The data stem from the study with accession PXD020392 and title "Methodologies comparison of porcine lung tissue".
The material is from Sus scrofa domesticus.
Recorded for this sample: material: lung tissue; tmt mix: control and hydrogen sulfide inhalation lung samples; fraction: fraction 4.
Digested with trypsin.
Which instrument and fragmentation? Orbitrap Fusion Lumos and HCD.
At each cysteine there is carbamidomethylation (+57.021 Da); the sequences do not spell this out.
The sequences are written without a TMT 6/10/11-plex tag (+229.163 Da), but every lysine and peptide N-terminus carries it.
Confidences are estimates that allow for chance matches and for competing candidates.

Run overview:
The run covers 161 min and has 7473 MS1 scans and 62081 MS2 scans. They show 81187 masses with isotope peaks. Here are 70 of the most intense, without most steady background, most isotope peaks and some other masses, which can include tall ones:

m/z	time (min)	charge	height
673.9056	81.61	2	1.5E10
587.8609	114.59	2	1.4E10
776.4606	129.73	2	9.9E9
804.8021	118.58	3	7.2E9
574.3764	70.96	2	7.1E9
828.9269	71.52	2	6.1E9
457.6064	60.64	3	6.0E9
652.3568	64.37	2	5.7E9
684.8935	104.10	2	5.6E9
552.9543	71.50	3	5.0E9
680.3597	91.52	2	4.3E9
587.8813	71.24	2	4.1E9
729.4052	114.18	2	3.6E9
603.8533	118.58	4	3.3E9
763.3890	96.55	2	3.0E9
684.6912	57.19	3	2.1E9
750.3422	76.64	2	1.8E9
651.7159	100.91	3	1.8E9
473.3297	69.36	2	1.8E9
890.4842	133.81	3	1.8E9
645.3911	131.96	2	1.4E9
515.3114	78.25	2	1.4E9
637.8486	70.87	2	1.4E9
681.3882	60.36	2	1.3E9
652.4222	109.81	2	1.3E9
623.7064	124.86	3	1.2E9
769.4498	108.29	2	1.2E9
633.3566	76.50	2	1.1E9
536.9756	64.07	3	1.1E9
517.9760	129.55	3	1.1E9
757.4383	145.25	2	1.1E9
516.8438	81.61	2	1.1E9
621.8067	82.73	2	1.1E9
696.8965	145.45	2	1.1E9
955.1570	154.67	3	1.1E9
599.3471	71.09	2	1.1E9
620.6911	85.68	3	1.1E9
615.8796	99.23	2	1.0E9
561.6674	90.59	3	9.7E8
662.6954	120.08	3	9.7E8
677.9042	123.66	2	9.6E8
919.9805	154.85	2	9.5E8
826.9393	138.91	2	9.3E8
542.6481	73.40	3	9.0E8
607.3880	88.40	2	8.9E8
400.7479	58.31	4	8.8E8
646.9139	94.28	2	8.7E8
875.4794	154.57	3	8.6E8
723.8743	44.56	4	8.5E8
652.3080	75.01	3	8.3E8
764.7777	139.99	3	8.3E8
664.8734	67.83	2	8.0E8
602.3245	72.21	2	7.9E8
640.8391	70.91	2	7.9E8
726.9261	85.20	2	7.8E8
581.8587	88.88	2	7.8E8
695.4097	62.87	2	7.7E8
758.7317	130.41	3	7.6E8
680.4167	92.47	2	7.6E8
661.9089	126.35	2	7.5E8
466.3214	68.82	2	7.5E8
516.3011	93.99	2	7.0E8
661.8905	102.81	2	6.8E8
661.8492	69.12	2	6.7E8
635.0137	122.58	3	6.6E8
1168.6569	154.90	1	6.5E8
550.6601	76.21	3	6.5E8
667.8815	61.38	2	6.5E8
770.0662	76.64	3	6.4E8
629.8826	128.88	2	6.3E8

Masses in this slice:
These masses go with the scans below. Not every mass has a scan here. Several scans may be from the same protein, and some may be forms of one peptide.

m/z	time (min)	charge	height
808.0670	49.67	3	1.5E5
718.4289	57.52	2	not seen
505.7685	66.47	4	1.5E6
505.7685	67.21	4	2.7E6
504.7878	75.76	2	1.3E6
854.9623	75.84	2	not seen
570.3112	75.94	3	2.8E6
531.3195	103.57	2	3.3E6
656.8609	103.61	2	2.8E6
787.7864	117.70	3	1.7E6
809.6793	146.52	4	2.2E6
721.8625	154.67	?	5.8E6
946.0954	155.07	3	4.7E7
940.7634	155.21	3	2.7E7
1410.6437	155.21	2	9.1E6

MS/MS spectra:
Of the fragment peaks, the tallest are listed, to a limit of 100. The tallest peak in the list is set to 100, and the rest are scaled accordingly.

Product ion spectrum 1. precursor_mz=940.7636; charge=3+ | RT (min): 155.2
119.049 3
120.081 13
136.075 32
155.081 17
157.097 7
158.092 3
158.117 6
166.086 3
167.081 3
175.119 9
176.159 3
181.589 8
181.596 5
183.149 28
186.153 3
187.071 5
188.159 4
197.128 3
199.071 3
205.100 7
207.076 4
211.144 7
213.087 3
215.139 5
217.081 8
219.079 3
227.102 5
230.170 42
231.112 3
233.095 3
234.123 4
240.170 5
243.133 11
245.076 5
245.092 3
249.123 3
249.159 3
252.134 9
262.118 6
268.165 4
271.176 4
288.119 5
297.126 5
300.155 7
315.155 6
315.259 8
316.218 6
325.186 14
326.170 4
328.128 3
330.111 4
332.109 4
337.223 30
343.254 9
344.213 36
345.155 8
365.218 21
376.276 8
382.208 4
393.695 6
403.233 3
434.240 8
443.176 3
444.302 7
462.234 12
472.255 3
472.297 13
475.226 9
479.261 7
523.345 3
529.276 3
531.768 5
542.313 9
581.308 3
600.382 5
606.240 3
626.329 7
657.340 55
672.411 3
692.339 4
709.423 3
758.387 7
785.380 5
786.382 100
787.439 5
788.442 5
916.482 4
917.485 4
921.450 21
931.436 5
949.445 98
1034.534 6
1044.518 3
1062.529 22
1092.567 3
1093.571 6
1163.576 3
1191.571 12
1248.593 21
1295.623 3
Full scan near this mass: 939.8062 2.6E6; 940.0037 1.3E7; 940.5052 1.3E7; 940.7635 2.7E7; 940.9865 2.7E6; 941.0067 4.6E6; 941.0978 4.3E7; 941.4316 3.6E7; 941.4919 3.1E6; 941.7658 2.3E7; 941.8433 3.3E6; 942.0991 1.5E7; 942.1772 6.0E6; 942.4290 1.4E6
Fragment ions: y1 = 166.086, y2 = 297.126, b1 = 344.213, b3 = 542.313, b4 = 657.340, b5 = 786.382, b6 = 949.445, b7 = 1062.529, b8 = 1191.571, b9 = 1248.593, b6-H2O = 931.436, b7-H2O = 1044.518, a1 = 316.218, a5 = 758.387, a6 = 921.450, a7 = 1034.534, a8 = 1163.576, int PG = 155.081, int PI-CO = 183.149, int EG = 187.071, int TD-H2O = 199.071, int TM-CO = 205.100, int PI = 211.144, int LE-CO = 215.139, int TD = 217.081, int MS = 219.079, int FT-H2O = 231.112, int TM = 233.095, int NF-CO = 234.123, int LE = 243.133, int DE = 245.076, int FT = 249.123, int PGP = 252.134, int NF = 262.118, int GPI = 268.165, int SEA = 288.119, int LEG = 300.155, int PIN = 325.186, int PGPI = 365.218, int GPIN = 382.208, int PTDE = 443.176, int PINF = 472.255, int PGPIN = 479.261, int PTDEY = 606.240, int PGPINF = 626.329, immonium F = 120.081, immonium Y = 136.075, whole tag = 230.170
Match: NPTDEYLEGMMSEAPGPINFTMF (90%)

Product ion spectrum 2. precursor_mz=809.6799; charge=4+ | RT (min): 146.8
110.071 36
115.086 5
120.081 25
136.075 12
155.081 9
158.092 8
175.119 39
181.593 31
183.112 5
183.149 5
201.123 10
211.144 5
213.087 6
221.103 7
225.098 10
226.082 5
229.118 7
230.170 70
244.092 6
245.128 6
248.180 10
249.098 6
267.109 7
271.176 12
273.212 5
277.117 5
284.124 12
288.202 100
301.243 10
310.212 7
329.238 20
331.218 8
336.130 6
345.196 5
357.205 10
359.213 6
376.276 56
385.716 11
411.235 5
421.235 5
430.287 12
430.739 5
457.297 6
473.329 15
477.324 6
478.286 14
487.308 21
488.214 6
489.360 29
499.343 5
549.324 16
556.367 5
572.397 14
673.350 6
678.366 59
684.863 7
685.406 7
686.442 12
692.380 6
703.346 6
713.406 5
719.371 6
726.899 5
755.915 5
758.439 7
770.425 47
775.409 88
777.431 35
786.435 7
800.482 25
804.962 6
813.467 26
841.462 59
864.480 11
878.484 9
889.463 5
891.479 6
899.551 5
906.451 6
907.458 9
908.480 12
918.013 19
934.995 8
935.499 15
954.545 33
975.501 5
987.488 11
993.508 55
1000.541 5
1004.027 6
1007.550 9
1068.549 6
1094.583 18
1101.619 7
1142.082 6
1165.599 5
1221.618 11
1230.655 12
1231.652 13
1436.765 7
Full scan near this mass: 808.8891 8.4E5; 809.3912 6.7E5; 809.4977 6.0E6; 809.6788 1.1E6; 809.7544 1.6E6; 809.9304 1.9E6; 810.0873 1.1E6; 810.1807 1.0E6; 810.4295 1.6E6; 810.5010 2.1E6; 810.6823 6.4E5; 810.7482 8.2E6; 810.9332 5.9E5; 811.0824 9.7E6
Fragment ions: y1 = 175.119, y2 = 288.202, y6 = 775.409, y8 = 987.488, y12++ = 726.899, y13++ = 777.431, y15++ = 891.479, y16++ = 934.995, b1 = 329.238, b2 = 430.287, b3 = 487.308, b5 = 713.406, b6 = 770.425, b7 = 841.462, b8 = 954.545, b9 = 1101.619, b10 = 1230.655, y1-NH3 = 158.092, y2-NH3 = 271.176, a1 = 301.243, a5 = 685.406, a7 = 813.467, int GP = 155.081, int PL-CO = 183.149, int VE-CO = 201.123, int PL = 211.144, int PD = 213.087, int HS = 225.098, int VE = 229.118, int QD = 244.092, int PF = 245.128, int EH-H2O = 249.098, int EH = 267.109, int FE = 277.117, int GPE = 284.124, int PLV = 310.212, int DPFQ = 488.214, immonium H = 110.071, immonium F = 120.081, whole tag = 230.170, y16++ iso1 = 935.499, b10 iso1 = 1231.652
Match: VTGPEGALFEHSVETPLVRPDPFQDLR (99%)
Likely also present: TFAEVTDLDNEVNNM(+15.99)LK (3+), giving y1 = 376.276, b2 = 478.286, y2 = 489.360, b3 = 549.324, b4 = 678.366, y5 = 864.480, b6 = 878.484, b7 = 993.508, b9 = 1221.618

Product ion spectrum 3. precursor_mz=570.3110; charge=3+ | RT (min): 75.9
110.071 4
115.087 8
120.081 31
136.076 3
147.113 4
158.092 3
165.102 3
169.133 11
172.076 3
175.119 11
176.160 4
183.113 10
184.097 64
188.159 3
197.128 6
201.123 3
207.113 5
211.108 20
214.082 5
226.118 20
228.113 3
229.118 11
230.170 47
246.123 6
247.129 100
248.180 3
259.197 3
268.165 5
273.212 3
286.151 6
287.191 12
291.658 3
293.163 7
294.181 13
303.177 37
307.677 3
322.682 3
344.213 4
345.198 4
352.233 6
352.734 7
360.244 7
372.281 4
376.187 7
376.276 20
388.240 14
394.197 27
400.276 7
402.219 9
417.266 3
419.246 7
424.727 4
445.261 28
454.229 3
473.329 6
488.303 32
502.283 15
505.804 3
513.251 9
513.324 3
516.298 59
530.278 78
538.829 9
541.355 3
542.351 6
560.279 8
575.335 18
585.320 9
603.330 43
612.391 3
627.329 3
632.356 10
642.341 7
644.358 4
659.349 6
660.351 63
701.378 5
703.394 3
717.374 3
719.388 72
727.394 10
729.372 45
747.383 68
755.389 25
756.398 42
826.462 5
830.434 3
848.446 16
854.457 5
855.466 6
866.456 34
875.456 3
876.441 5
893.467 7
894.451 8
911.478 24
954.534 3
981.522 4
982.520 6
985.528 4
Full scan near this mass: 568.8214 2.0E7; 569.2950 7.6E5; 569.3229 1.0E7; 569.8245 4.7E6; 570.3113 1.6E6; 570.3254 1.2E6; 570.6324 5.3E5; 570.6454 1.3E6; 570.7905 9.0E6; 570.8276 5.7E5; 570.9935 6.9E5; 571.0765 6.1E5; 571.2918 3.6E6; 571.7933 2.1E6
Fragment ions: y1 = 175.119, y2 = 303.177, y5 = 560.279, y6 = 659.349, y7 = 756.398, y8 = 855.466, y9 = 954.534, b1 = 345.198, b2 = 402.219, b3 = 530.278, b4 = 627.329, b5 = 755.389, b6 = 854.457, y1-NH3 = 158.092, y2-NH3 = 286.151, b3-NH3 = 513.251, a3 = 502.283, a5 = 727.394, a6 = 826.462, whole tag = 230.170
Match: DGQPQVVPVAADQR (99%)

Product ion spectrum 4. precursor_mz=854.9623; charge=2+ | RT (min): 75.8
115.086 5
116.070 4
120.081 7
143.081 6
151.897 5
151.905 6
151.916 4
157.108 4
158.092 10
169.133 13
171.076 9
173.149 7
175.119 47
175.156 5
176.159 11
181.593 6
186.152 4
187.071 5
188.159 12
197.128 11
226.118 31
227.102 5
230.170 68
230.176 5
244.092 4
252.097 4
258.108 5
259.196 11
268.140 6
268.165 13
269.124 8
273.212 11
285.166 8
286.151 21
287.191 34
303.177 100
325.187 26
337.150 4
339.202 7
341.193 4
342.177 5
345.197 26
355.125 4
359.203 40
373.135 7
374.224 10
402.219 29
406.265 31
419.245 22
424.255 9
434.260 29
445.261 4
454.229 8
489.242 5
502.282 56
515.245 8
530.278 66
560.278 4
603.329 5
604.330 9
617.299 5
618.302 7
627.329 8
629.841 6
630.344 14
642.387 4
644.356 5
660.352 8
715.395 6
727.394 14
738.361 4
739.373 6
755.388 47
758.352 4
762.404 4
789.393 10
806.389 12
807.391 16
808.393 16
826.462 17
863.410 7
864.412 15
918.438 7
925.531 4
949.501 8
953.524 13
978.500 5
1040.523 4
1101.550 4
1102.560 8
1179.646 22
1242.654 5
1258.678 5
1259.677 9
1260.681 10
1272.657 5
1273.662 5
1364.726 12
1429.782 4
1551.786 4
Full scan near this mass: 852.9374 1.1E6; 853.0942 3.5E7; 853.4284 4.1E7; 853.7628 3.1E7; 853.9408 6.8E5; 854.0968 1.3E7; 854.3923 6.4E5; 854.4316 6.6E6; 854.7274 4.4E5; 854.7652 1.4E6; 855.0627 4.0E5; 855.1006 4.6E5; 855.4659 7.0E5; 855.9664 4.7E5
The same neutral mass as scan 3, in a different charge state and at about the same time. Shared peaks include that scan's b1, b2, b3, b4, b5, y1, y2 and y5.
Fragment ions: y1 = 175.119, y2 = 303.177, y4 = 489.242, y5 = 560.278, y11 = 1179.646, y13 = 1364.726, b1 = 345.197, b2 = 402.219, b3 = 530.278, b4 = 627.329, b5 = 755.388, b7 = 953.524, y1-H2O = 157.108, y1-NH3 = 158.092, y2-H2O = 285.166, y2-NH3 = 286.151, y7-NH3 = 739.373, b5-NH3 = 738.361, a2 = 374.224, a3 = 502.282, a5 = 727.394, a7 = 925.531, int AAD = 258.108, int PVA = 268.165, int PQV = 325.187, int PVAA = 339.202, int PQVV = 424.255, int PVAAD = 454.229, whole tag = 230.170
Match: DGQPQVVPVAADQR (99%)

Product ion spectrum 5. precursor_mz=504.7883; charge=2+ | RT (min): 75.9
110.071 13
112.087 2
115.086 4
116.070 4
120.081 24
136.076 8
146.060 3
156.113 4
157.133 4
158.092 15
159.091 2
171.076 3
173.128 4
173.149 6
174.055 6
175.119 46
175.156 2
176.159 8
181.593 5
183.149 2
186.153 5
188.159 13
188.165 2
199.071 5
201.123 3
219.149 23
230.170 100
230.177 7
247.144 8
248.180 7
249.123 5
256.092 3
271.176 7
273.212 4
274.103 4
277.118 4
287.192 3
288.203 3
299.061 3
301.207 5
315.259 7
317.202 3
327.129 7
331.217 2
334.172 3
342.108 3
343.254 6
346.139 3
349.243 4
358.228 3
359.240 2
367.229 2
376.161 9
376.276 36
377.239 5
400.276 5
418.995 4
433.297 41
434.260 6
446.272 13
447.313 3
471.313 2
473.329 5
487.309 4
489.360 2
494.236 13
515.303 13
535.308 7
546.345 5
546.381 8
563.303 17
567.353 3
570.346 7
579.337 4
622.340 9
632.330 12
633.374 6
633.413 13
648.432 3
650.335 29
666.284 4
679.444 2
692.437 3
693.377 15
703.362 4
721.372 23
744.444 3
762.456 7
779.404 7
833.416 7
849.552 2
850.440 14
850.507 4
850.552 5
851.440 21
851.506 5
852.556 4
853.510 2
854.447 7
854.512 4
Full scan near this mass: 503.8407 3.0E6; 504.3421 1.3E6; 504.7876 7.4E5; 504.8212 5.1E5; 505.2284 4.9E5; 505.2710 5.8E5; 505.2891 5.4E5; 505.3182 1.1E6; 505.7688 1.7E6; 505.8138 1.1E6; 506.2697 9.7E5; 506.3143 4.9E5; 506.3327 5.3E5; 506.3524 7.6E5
Fragment ions: y1 = 175.119, y2 = 288.203, y3 = 359.240, y4 = 446.272, y6 = 632.330, b1 = 377.239, b2 = 434.260, b3 = 563.303, b4 = 650.335, b5 = 721.372, y1-NH3 = 158.092, y2-NH3 = 271.176, b5-H2O = 703.362, a1 = 349.243, a3 = 535.308, a4 = 622.340, a5 = 693.377, int GES-H2O = 256.092, int GES = 274.103, immonium R-NH3 = 112.087, immonium F = 120.081, whole tag = 230.170
Match: FGESALR (99%)

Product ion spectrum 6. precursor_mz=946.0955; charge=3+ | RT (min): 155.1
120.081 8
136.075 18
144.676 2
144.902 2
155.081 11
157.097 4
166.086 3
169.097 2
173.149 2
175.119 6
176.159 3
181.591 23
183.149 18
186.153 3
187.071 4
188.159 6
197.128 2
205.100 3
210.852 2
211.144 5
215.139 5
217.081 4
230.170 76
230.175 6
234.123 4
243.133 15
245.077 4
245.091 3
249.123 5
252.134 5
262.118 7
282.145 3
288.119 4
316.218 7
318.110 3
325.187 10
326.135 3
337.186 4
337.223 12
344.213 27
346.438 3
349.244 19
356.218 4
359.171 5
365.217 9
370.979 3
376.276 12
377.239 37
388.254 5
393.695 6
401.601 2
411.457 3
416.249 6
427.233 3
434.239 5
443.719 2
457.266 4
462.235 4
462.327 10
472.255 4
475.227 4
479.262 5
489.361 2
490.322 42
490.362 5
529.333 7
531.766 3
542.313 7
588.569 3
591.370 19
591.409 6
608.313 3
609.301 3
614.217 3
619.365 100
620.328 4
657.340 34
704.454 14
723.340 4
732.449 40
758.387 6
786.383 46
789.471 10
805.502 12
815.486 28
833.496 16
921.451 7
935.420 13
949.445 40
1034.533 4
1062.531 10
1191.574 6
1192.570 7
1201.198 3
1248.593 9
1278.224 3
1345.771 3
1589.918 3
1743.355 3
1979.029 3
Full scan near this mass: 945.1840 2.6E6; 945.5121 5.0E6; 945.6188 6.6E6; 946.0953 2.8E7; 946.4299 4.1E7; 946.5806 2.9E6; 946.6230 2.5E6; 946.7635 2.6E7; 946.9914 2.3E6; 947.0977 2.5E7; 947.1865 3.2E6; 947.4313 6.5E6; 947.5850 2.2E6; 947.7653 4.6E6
Fragment ions: y1 = 166.086, b1 = 344.213, b3 = 542.313, b4 = 657.340, b5 = 786.383, b6 = 949.445, b7 = 1062.531, b8 = 1191.574, b9 = 1248.593, a1 = 316.218, a5 = 758.387, a6 = 921.451, a7 = 1034.533, int SEA = 288.119, int EGM = 318.110, int PIN = 325.187, int PINF = 472.255, immonium F = 120.081, immonium Y = 136.075, whole tag = 230.170, b8 iso1 = 1192.570
Match: NPTDEYLEGMMSEAP(+15.99)GPINFTMF (45%) / NPTDEYLEGM(+15.99)MSEAPGPINFTMF (15%) / NPTDEYLEGMM(+15.99)SEAPGPINFTMF (15%) / NPTDEYLEGMMSEAPGPINFTM(+15.99)F (10%) / anything else (15%)
The fragments leave the site open.

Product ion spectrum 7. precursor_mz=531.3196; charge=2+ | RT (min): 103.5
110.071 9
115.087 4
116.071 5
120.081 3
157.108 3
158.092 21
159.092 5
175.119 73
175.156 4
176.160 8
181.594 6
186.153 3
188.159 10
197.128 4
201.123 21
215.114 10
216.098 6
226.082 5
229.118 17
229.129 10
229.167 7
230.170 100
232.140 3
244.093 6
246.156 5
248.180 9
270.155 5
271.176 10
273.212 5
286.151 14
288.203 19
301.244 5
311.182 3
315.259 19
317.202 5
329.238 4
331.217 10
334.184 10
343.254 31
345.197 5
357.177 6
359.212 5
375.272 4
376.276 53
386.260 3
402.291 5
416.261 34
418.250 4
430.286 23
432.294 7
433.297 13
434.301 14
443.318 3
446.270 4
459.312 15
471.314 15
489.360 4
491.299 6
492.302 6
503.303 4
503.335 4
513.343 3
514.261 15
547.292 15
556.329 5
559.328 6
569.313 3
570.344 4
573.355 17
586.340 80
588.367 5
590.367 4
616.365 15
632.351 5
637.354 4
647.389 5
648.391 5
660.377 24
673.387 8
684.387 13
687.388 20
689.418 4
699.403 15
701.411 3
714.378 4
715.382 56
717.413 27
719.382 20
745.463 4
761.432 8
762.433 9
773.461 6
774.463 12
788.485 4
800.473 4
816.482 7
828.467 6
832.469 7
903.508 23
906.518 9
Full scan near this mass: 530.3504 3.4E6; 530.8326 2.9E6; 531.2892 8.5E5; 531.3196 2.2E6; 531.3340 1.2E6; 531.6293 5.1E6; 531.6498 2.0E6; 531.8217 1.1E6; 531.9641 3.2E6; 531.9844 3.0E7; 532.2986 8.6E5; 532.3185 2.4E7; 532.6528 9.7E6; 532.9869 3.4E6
Fragment ions: y1 = 175.119, y2 = 246.156, y4 = 446.270, y5 = 632.351, y6 = 719.382, b1 = 343.254, b2 = 430.286, b3 = 616.365, b4 = 717.413, b5 = 816.482, y1-H2O = 157.108, y1-NH3 = 158.092, y2-NH3 = 229.129, b4-H2O = 699.403, a1 = 315.259, a2 = 402.291, a3 = 588.367, a4 = 689.418, a5 = 788.485, immonium W = 159.092, whole tag = 230.170
Match: LSWTVAR (98%)

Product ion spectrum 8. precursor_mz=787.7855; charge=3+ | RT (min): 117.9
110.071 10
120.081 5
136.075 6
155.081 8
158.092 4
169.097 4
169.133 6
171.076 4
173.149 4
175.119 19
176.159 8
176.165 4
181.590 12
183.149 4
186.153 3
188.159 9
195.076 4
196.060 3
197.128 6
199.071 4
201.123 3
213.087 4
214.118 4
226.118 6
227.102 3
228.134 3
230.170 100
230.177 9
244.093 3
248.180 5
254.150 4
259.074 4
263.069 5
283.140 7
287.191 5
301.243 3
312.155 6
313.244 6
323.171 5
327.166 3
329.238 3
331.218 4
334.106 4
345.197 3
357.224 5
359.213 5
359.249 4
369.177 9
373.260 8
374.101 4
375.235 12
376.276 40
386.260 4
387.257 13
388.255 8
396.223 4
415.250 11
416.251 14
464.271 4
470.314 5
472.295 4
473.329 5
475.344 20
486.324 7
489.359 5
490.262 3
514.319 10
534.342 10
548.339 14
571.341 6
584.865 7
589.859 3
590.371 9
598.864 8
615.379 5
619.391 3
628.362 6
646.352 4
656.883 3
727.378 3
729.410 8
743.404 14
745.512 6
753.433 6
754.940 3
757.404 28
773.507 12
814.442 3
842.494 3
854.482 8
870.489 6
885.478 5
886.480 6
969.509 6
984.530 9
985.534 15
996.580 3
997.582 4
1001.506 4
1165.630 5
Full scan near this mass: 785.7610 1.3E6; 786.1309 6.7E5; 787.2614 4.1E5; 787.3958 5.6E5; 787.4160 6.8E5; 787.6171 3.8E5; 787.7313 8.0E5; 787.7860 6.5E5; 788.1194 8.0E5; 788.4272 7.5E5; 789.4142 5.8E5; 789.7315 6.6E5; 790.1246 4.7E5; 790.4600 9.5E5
Fragment ions: y1 = 376.276, y2 = 475.344, y3 = 590.371, y4 = 753.433, y5 = 854.482, y6 = 969.509, y8 = 1165.630, b1 = 416.251, b2 = 773.507, b2++ = 387.257, b5++ = 548.339, b6++ = 598.864, y1-NH3 = 359.249, b6-H2O++ = 589.859, b13-H2O++ = 984.530, a1 = 388.255, a2 = 745.512, int PVD = 312.155, int PPQ = 323.171, int PQT = 327.166, immonium Y = 136.075, whole tag = 230.170
Match: WKPPQTPVDTYDVK (99%)

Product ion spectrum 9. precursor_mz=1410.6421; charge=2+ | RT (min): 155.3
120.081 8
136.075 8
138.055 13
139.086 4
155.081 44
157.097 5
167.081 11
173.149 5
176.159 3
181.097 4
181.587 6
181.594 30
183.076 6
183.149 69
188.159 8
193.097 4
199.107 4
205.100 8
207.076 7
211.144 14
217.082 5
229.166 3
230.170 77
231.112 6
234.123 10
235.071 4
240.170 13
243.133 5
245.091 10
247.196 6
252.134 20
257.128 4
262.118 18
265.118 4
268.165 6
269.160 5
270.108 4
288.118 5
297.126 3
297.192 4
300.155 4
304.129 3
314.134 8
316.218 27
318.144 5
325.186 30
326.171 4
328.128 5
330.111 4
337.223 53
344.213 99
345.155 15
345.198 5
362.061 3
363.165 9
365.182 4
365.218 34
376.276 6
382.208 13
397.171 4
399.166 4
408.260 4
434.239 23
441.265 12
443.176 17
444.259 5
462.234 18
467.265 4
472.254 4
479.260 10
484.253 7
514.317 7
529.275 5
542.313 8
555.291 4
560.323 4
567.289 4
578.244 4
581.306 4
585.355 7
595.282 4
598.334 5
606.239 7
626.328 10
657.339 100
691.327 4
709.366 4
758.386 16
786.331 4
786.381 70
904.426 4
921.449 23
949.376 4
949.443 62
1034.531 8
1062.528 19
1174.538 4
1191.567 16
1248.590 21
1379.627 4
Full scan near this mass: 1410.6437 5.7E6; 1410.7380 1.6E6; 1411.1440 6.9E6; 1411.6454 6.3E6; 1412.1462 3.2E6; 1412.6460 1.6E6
Same neutral mass as scan 1, in a different charge state and at about the same time. Recurring here: that scan's b3, b4, b5, b6, b7, b8, b9 and y2.
Fragment ions: y2 = 297.126, b1 = 344.213, b2 = 441.265, b3 = 542.313, b4 = 657.339, b5 = 786.381, b6 = 949.443, b7 = 1062.528, b8 = 1191.567, b9 = 1248.590, b10 = 1379.627, b8-NH3 = 1174.538, a1 = 316.218, a3 = 514.317, a5 = 758.386, a6 = 921.449, a7 = 1034.531, int PGP = 252.134, int GPI = 268.165, int SEA-H2O = 270.108, int SEA = 288.118, int LEG = 300.155, int PTD = 314.134, int PIN = 325.186, int NFT-H2O = 345.155, int NFT = 363.165, int PGPI = 365.218, int GPIN = 382.208, int PTDE = 443.176, int PINF = 472.254, int PGPIN = 479.260, int PTDEY = 606.239, int PGPINF = 626.328, immonium F = 120.081, immonium Y = 136.075, whole tag = 230.170
Match: NPTDEYLEGMMSEAPGPINFTMF (99%)

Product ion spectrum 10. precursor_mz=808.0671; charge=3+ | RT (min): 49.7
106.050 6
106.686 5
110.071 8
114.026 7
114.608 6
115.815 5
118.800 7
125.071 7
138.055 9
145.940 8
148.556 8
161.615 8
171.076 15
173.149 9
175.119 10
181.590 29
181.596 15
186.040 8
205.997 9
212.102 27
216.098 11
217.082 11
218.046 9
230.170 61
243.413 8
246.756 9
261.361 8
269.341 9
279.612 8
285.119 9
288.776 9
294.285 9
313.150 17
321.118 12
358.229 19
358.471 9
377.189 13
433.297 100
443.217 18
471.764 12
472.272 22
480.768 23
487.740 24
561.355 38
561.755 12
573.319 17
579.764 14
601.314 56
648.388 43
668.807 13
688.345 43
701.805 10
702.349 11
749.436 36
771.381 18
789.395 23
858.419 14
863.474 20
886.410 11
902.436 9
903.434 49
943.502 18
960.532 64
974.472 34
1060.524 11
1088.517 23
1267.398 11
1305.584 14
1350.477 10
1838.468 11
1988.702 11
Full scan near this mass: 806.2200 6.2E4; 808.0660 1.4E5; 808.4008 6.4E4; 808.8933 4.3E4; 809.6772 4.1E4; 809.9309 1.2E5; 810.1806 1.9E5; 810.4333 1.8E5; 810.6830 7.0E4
Fragment ions: y2 = 433.297, y3 = 561.355, y4 = 648.388, y5 = 749.436, y6 = 863.474, y7 = 960.532, y7++ = 480.768, b1 = 358.229, b2 = 472.272, b3 = 601.314, b4 = 688.345, b5 = 789.395, b6 = 903.434, b7 = 974.472, b8 = 1088.517, y7-NH3 = 943.502, y7-H2O++ = 471.764, y16-H2O++ = 902.436, b5-H2O = 771.381, b6-NH3 = 886.410, a3 = 573.319, a8 = 1060.524, int PN = 212.102, int TN = 216.098, int ES = 217.082, int TPN = 313.150, whole tag = 230.170
Match: QNESTNANSEGTPNTSQGK (99%)

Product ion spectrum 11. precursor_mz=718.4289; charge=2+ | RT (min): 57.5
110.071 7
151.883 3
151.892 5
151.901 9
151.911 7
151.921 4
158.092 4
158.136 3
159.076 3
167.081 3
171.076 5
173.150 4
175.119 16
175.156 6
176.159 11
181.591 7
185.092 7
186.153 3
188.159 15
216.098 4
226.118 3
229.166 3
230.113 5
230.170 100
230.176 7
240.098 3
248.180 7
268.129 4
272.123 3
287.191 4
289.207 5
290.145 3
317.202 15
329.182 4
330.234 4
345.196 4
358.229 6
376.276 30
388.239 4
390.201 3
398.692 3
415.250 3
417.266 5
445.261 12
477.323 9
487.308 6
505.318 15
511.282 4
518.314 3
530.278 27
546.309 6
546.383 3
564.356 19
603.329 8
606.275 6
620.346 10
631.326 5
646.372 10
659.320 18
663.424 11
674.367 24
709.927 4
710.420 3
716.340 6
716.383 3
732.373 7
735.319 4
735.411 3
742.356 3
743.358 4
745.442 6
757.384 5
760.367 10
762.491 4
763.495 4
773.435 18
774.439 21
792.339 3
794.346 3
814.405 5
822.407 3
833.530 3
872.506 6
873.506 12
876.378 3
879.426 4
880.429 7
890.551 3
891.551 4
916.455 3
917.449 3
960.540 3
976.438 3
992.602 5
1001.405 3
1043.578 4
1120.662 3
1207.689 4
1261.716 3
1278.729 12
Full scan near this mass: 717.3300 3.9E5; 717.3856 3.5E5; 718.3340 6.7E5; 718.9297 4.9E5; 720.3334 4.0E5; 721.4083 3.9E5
Fragment ions: y1 = 376.276, y2 = 477.323, y3 = 564.356, y4 = 663.424, y5 = 762.491, y6 = 833.530, y6++ = 417.266, y7 = 890.551, b1 = 317.202, b2 = 445.261, b3 = 546.309, b4 = 603.329, b5 = 674.367, b6 = 773.435, b7 = 872.506, a1 = 289.207, a3 = 518.314, a5 = 646.372, a6 = 745.442, int TGA = 230.113, int TGAV = 329.182, whole tag = 230.170
Match: SQTGAVVSTK (99%)

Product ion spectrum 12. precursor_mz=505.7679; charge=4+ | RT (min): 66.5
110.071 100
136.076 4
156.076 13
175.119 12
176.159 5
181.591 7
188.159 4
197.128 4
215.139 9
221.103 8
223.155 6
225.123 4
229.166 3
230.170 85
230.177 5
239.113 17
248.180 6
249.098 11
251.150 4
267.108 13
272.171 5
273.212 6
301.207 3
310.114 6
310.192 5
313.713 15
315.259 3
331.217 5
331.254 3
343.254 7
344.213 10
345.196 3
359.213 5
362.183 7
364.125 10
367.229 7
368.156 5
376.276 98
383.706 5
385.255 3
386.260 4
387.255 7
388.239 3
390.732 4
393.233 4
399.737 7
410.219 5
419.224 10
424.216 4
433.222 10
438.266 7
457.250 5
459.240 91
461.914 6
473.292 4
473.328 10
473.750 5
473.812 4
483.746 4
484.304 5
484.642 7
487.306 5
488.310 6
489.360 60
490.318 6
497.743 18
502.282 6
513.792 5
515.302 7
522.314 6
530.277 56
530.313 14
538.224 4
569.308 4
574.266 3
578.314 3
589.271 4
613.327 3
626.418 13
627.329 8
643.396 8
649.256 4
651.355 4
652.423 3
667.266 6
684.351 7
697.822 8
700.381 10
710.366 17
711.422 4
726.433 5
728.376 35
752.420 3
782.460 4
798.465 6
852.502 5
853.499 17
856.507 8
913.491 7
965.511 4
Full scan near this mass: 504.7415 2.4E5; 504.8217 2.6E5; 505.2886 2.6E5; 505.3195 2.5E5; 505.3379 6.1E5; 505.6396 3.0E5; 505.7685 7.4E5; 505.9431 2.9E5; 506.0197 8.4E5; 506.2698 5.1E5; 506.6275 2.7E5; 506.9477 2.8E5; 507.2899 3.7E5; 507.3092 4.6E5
Fragment ions: y1 = 376.276, y2 = 489.360, y3 = 626.418, y3++ = 313.713, y5 = 798.465, y5++ = 399.737, y6 = 913.491, y6++ = 457.250, y7++ = 513.792, y8++ = 578.314, b1 = 344.213, b2 = 459.240, b3 = 530.277, b4 = 627.329, b5 = 728.376, b6++ = 433.222, b7++ = 497.743, b11++ = 697.822, y5-H2O++ = 390.732, y8-H2O++ = 569.308, b5-H2O = 710.366, b6-H2O++ = 424.216, a3 = 502.282, a5 = 700.381, int TH-H2O = 221.103, int HL-CO = 223.155, int TH = 239.113, int HE-H2O = 249.098, int HL = 251.150, int HE = 267.108, int GDH = 310.114, int THE = 368.156, immonium H = 110.071, whole tag = 230.170
Match: NDAPTHEIN(+0.98)GDHLK (99%)

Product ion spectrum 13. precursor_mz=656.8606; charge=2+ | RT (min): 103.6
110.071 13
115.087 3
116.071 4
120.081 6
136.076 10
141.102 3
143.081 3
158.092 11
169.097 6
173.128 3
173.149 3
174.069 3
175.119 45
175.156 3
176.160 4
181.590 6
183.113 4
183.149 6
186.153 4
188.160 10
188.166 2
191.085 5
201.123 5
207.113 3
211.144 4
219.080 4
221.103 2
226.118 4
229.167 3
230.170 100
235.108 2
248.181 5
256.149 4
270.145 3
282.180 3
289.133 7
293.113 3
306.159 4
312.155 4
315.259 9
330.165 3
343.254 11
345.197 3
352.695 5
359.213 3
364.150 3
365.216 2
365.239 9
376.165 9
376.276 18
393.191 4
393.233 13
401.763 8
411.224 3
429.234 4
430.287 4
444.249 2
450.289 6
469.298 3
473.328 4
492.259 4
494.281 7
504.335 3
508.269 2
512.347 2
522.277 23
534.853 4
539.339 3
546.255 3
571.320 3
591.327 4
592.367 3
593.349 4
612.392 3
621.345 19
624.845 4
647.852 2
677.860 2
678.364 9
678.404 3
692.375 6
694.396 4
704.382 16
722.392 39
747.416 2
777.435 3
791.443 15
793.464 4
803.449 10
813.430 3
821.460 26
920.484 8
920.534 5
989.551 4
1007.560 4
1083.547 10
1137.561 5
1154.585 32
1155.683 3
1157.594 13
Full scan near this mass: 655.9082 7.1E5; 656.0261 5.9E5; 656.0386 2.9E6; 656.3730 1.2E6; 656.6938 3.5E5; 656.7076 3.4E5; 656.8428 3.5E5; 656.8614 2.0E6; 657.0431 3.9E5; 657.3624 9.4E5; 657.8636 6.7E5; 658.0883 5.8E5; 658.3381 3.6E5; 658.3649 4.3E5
Fragment ions: y1 = 175.119, y2 = 306.159, y3 = 393.191, y4 = 492.259, y5 = 591.327, y6 = 692.375, y7 = 791.443, y8 = 920.484, b1 = 393.233, b2 = 522.277, b3 = 621.345, b4 = 722.392, b5 = 821.460, b6 = 920.534, b7 = 1007.560, y1-NH3 = 158.092, y2-NH3 = 289.133, y3-NH3 = 376.165, b4-H2O = 704.382, b5-H2O = 803.449, b7-H2O = 989.551, a1 = 365.239, a2 = 494.281, a3 = 593.349, a4 = 694.396, a5 = 793.464, precursor-H2O++ = 647.852, int VT-CO = 173.128, int VT-H2O = 183.113, int SM-CO = 191.085, int VT = 201.123, int SM = 219.080, int EVT-H2O = 312.155, int EVT = 330.165, int EVTV = 429.234, immonium Y = 136.076, whole tag = 230.170
Match: YEVTVVSMR (99%)

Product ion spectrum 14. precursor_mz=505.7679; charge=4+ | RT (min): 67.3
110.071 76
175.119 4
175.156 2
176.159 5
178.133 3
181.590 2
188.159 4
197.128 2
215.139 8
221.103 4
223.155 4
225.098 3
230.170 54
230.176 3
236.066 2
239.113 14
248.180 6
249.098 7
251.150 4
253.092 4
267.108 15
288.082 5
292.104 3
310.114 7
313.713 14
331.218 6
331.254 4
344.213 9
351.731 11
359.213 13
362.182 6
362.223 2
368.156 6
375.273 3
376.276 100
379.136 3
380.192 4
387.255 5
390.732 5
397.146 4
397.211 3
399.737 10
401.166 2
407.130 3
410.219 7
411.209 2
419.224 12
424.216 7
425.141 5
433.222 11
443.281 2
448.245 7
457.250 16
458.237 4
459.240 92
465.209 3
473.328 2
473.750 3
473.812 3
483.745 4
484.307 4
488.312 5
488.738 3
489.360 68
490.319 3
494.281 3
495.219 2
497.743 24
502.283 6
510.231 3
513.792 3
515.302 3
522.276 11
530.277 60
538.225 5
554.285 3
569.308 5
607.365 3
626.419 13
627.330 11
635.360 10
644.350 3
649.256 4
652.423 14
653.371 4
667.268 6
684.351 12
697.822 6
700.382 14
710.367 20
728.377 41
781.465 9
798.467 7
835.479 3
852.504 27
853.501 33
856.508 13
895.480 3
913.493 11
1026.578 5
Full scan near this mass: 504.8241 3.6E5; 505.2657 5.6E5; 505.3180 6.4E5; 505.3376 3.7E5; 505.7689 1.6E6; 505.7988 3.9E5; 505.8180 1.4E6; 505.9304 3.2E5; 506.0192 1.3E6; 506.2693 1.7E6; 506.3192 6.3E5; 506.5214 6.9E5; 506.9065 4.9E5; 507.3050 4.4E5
The same precursor as scan 12. Recurring here: that scan's y2, y3, y3++, y5, y5++, y6, y6++ and y7++.
Fragment ions: y1 = 376.276, y2 = 489.360, y3 = 626.419, y3++ = 313.713, y5 = 798.467, y5++ = 399.737, y6 = 913.493, y6++ = 457.250, y7 = 1026.578, y7++ = 513.792, b1 = 344.213, b2 = 459.240, b3 = 530.277, b4 = 627.330, b5 = 728.377, b6++ = 433.222, b7++ = 497.743, b8++ = 554.285, b11++ = 697.822, y4-H2O++ = 362.223, y5-H2O++ = 390.732, y6-H2O = 895.480, y6-H2O++ = 448.245, y8-H2O++ = 569.308, b5-H2O = 710.367, b6-H2O++ = 424.216, b7-H2O++ = 488.738, a3 = 502.283, a5 = 700.382, int TH-H2O = 221.103, int HL-CO = 223.155, int DH-CO = 225.098, int TH = 239.113, int HE-H2O = 249.098, int HL = 251.150, int DH = 253.092, int HE = 267.108, int N(+0.98)GD = 288.082, int GDH = 310.114, int HEI-H2O = 362.182, int THE = 368.156, int HEI = 380.192, int IN(+0.98)GD = 401.166, int N(+0.98)GDH = 425.141, int PTHE = 465.209, int HEIN(+0.98) = 495.219, immonium H = 110.071, whole tag = 230.170
Match: NDAPTHEIN(+0.98)GDHLK (99%)

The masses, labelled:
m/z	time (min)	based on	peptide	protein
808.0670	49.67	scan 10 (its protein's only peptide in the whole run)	QNESTNANSEGTPNTSQGK	Retroelement silencing factor 1 (A0A8D0MII5) (rests on one peptide)
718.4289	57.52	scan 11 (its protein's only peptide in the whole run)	SQTGAVVSTK	SMC6 (rests on one peptide)
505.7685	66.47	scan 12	NDAPTHEIN(+0.98)GDHLK	GPC4
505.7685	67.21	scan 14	NDAPTHEIN(+0.98)GDHLK	GPC4
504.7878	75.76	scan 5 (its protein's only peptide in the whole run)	FGESALR	BLOC-2 complex member HPS5 (A0A8D1TBD7) (rests on one peptide)
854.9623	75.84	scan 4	DGQPQVVPVAADQR	TNXB
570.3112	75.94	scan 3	DGQPQVVPVAADQR	TNXB
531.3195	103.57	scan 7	LSWTVAR	TNXB
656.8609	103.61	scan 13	YEVTVVSMR	TNXB
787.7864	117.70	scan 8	WKPPQTPVDTYDVK	TNXB
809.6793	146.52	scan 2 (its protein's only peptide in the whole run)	VTGPEGALFEHSVETPLVRPDPFQDLR	Gamma-sarcoglycan (A0A480QXF8) (rests on one peptide)
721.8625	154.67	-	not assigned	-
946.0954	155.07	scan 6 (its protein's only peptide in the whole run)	NPTDEYLEGMMSEAP(+15.99)GPINFTMF (site uncertain)	MYL9 (rests on one peptide)
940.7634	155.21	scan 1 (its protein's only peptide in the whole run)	NPTDEYLEGMMSEAPGPINFTMF	MYL9 (rests on one peptide)
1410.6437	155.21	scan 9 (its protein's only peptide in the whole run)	NPTDEYLEGMMSEAPGPINFTMF	MYL9 (rests on one peptide)

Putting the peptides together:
- Scans 3, 4, 7, 8 and 13: 4 peptides of Tenascin XB (TNXB, K7GRK7). These scans cover residues 3423-3436, 3499-3505, 3854-3862 and 3898-3911 of its 4277 residues.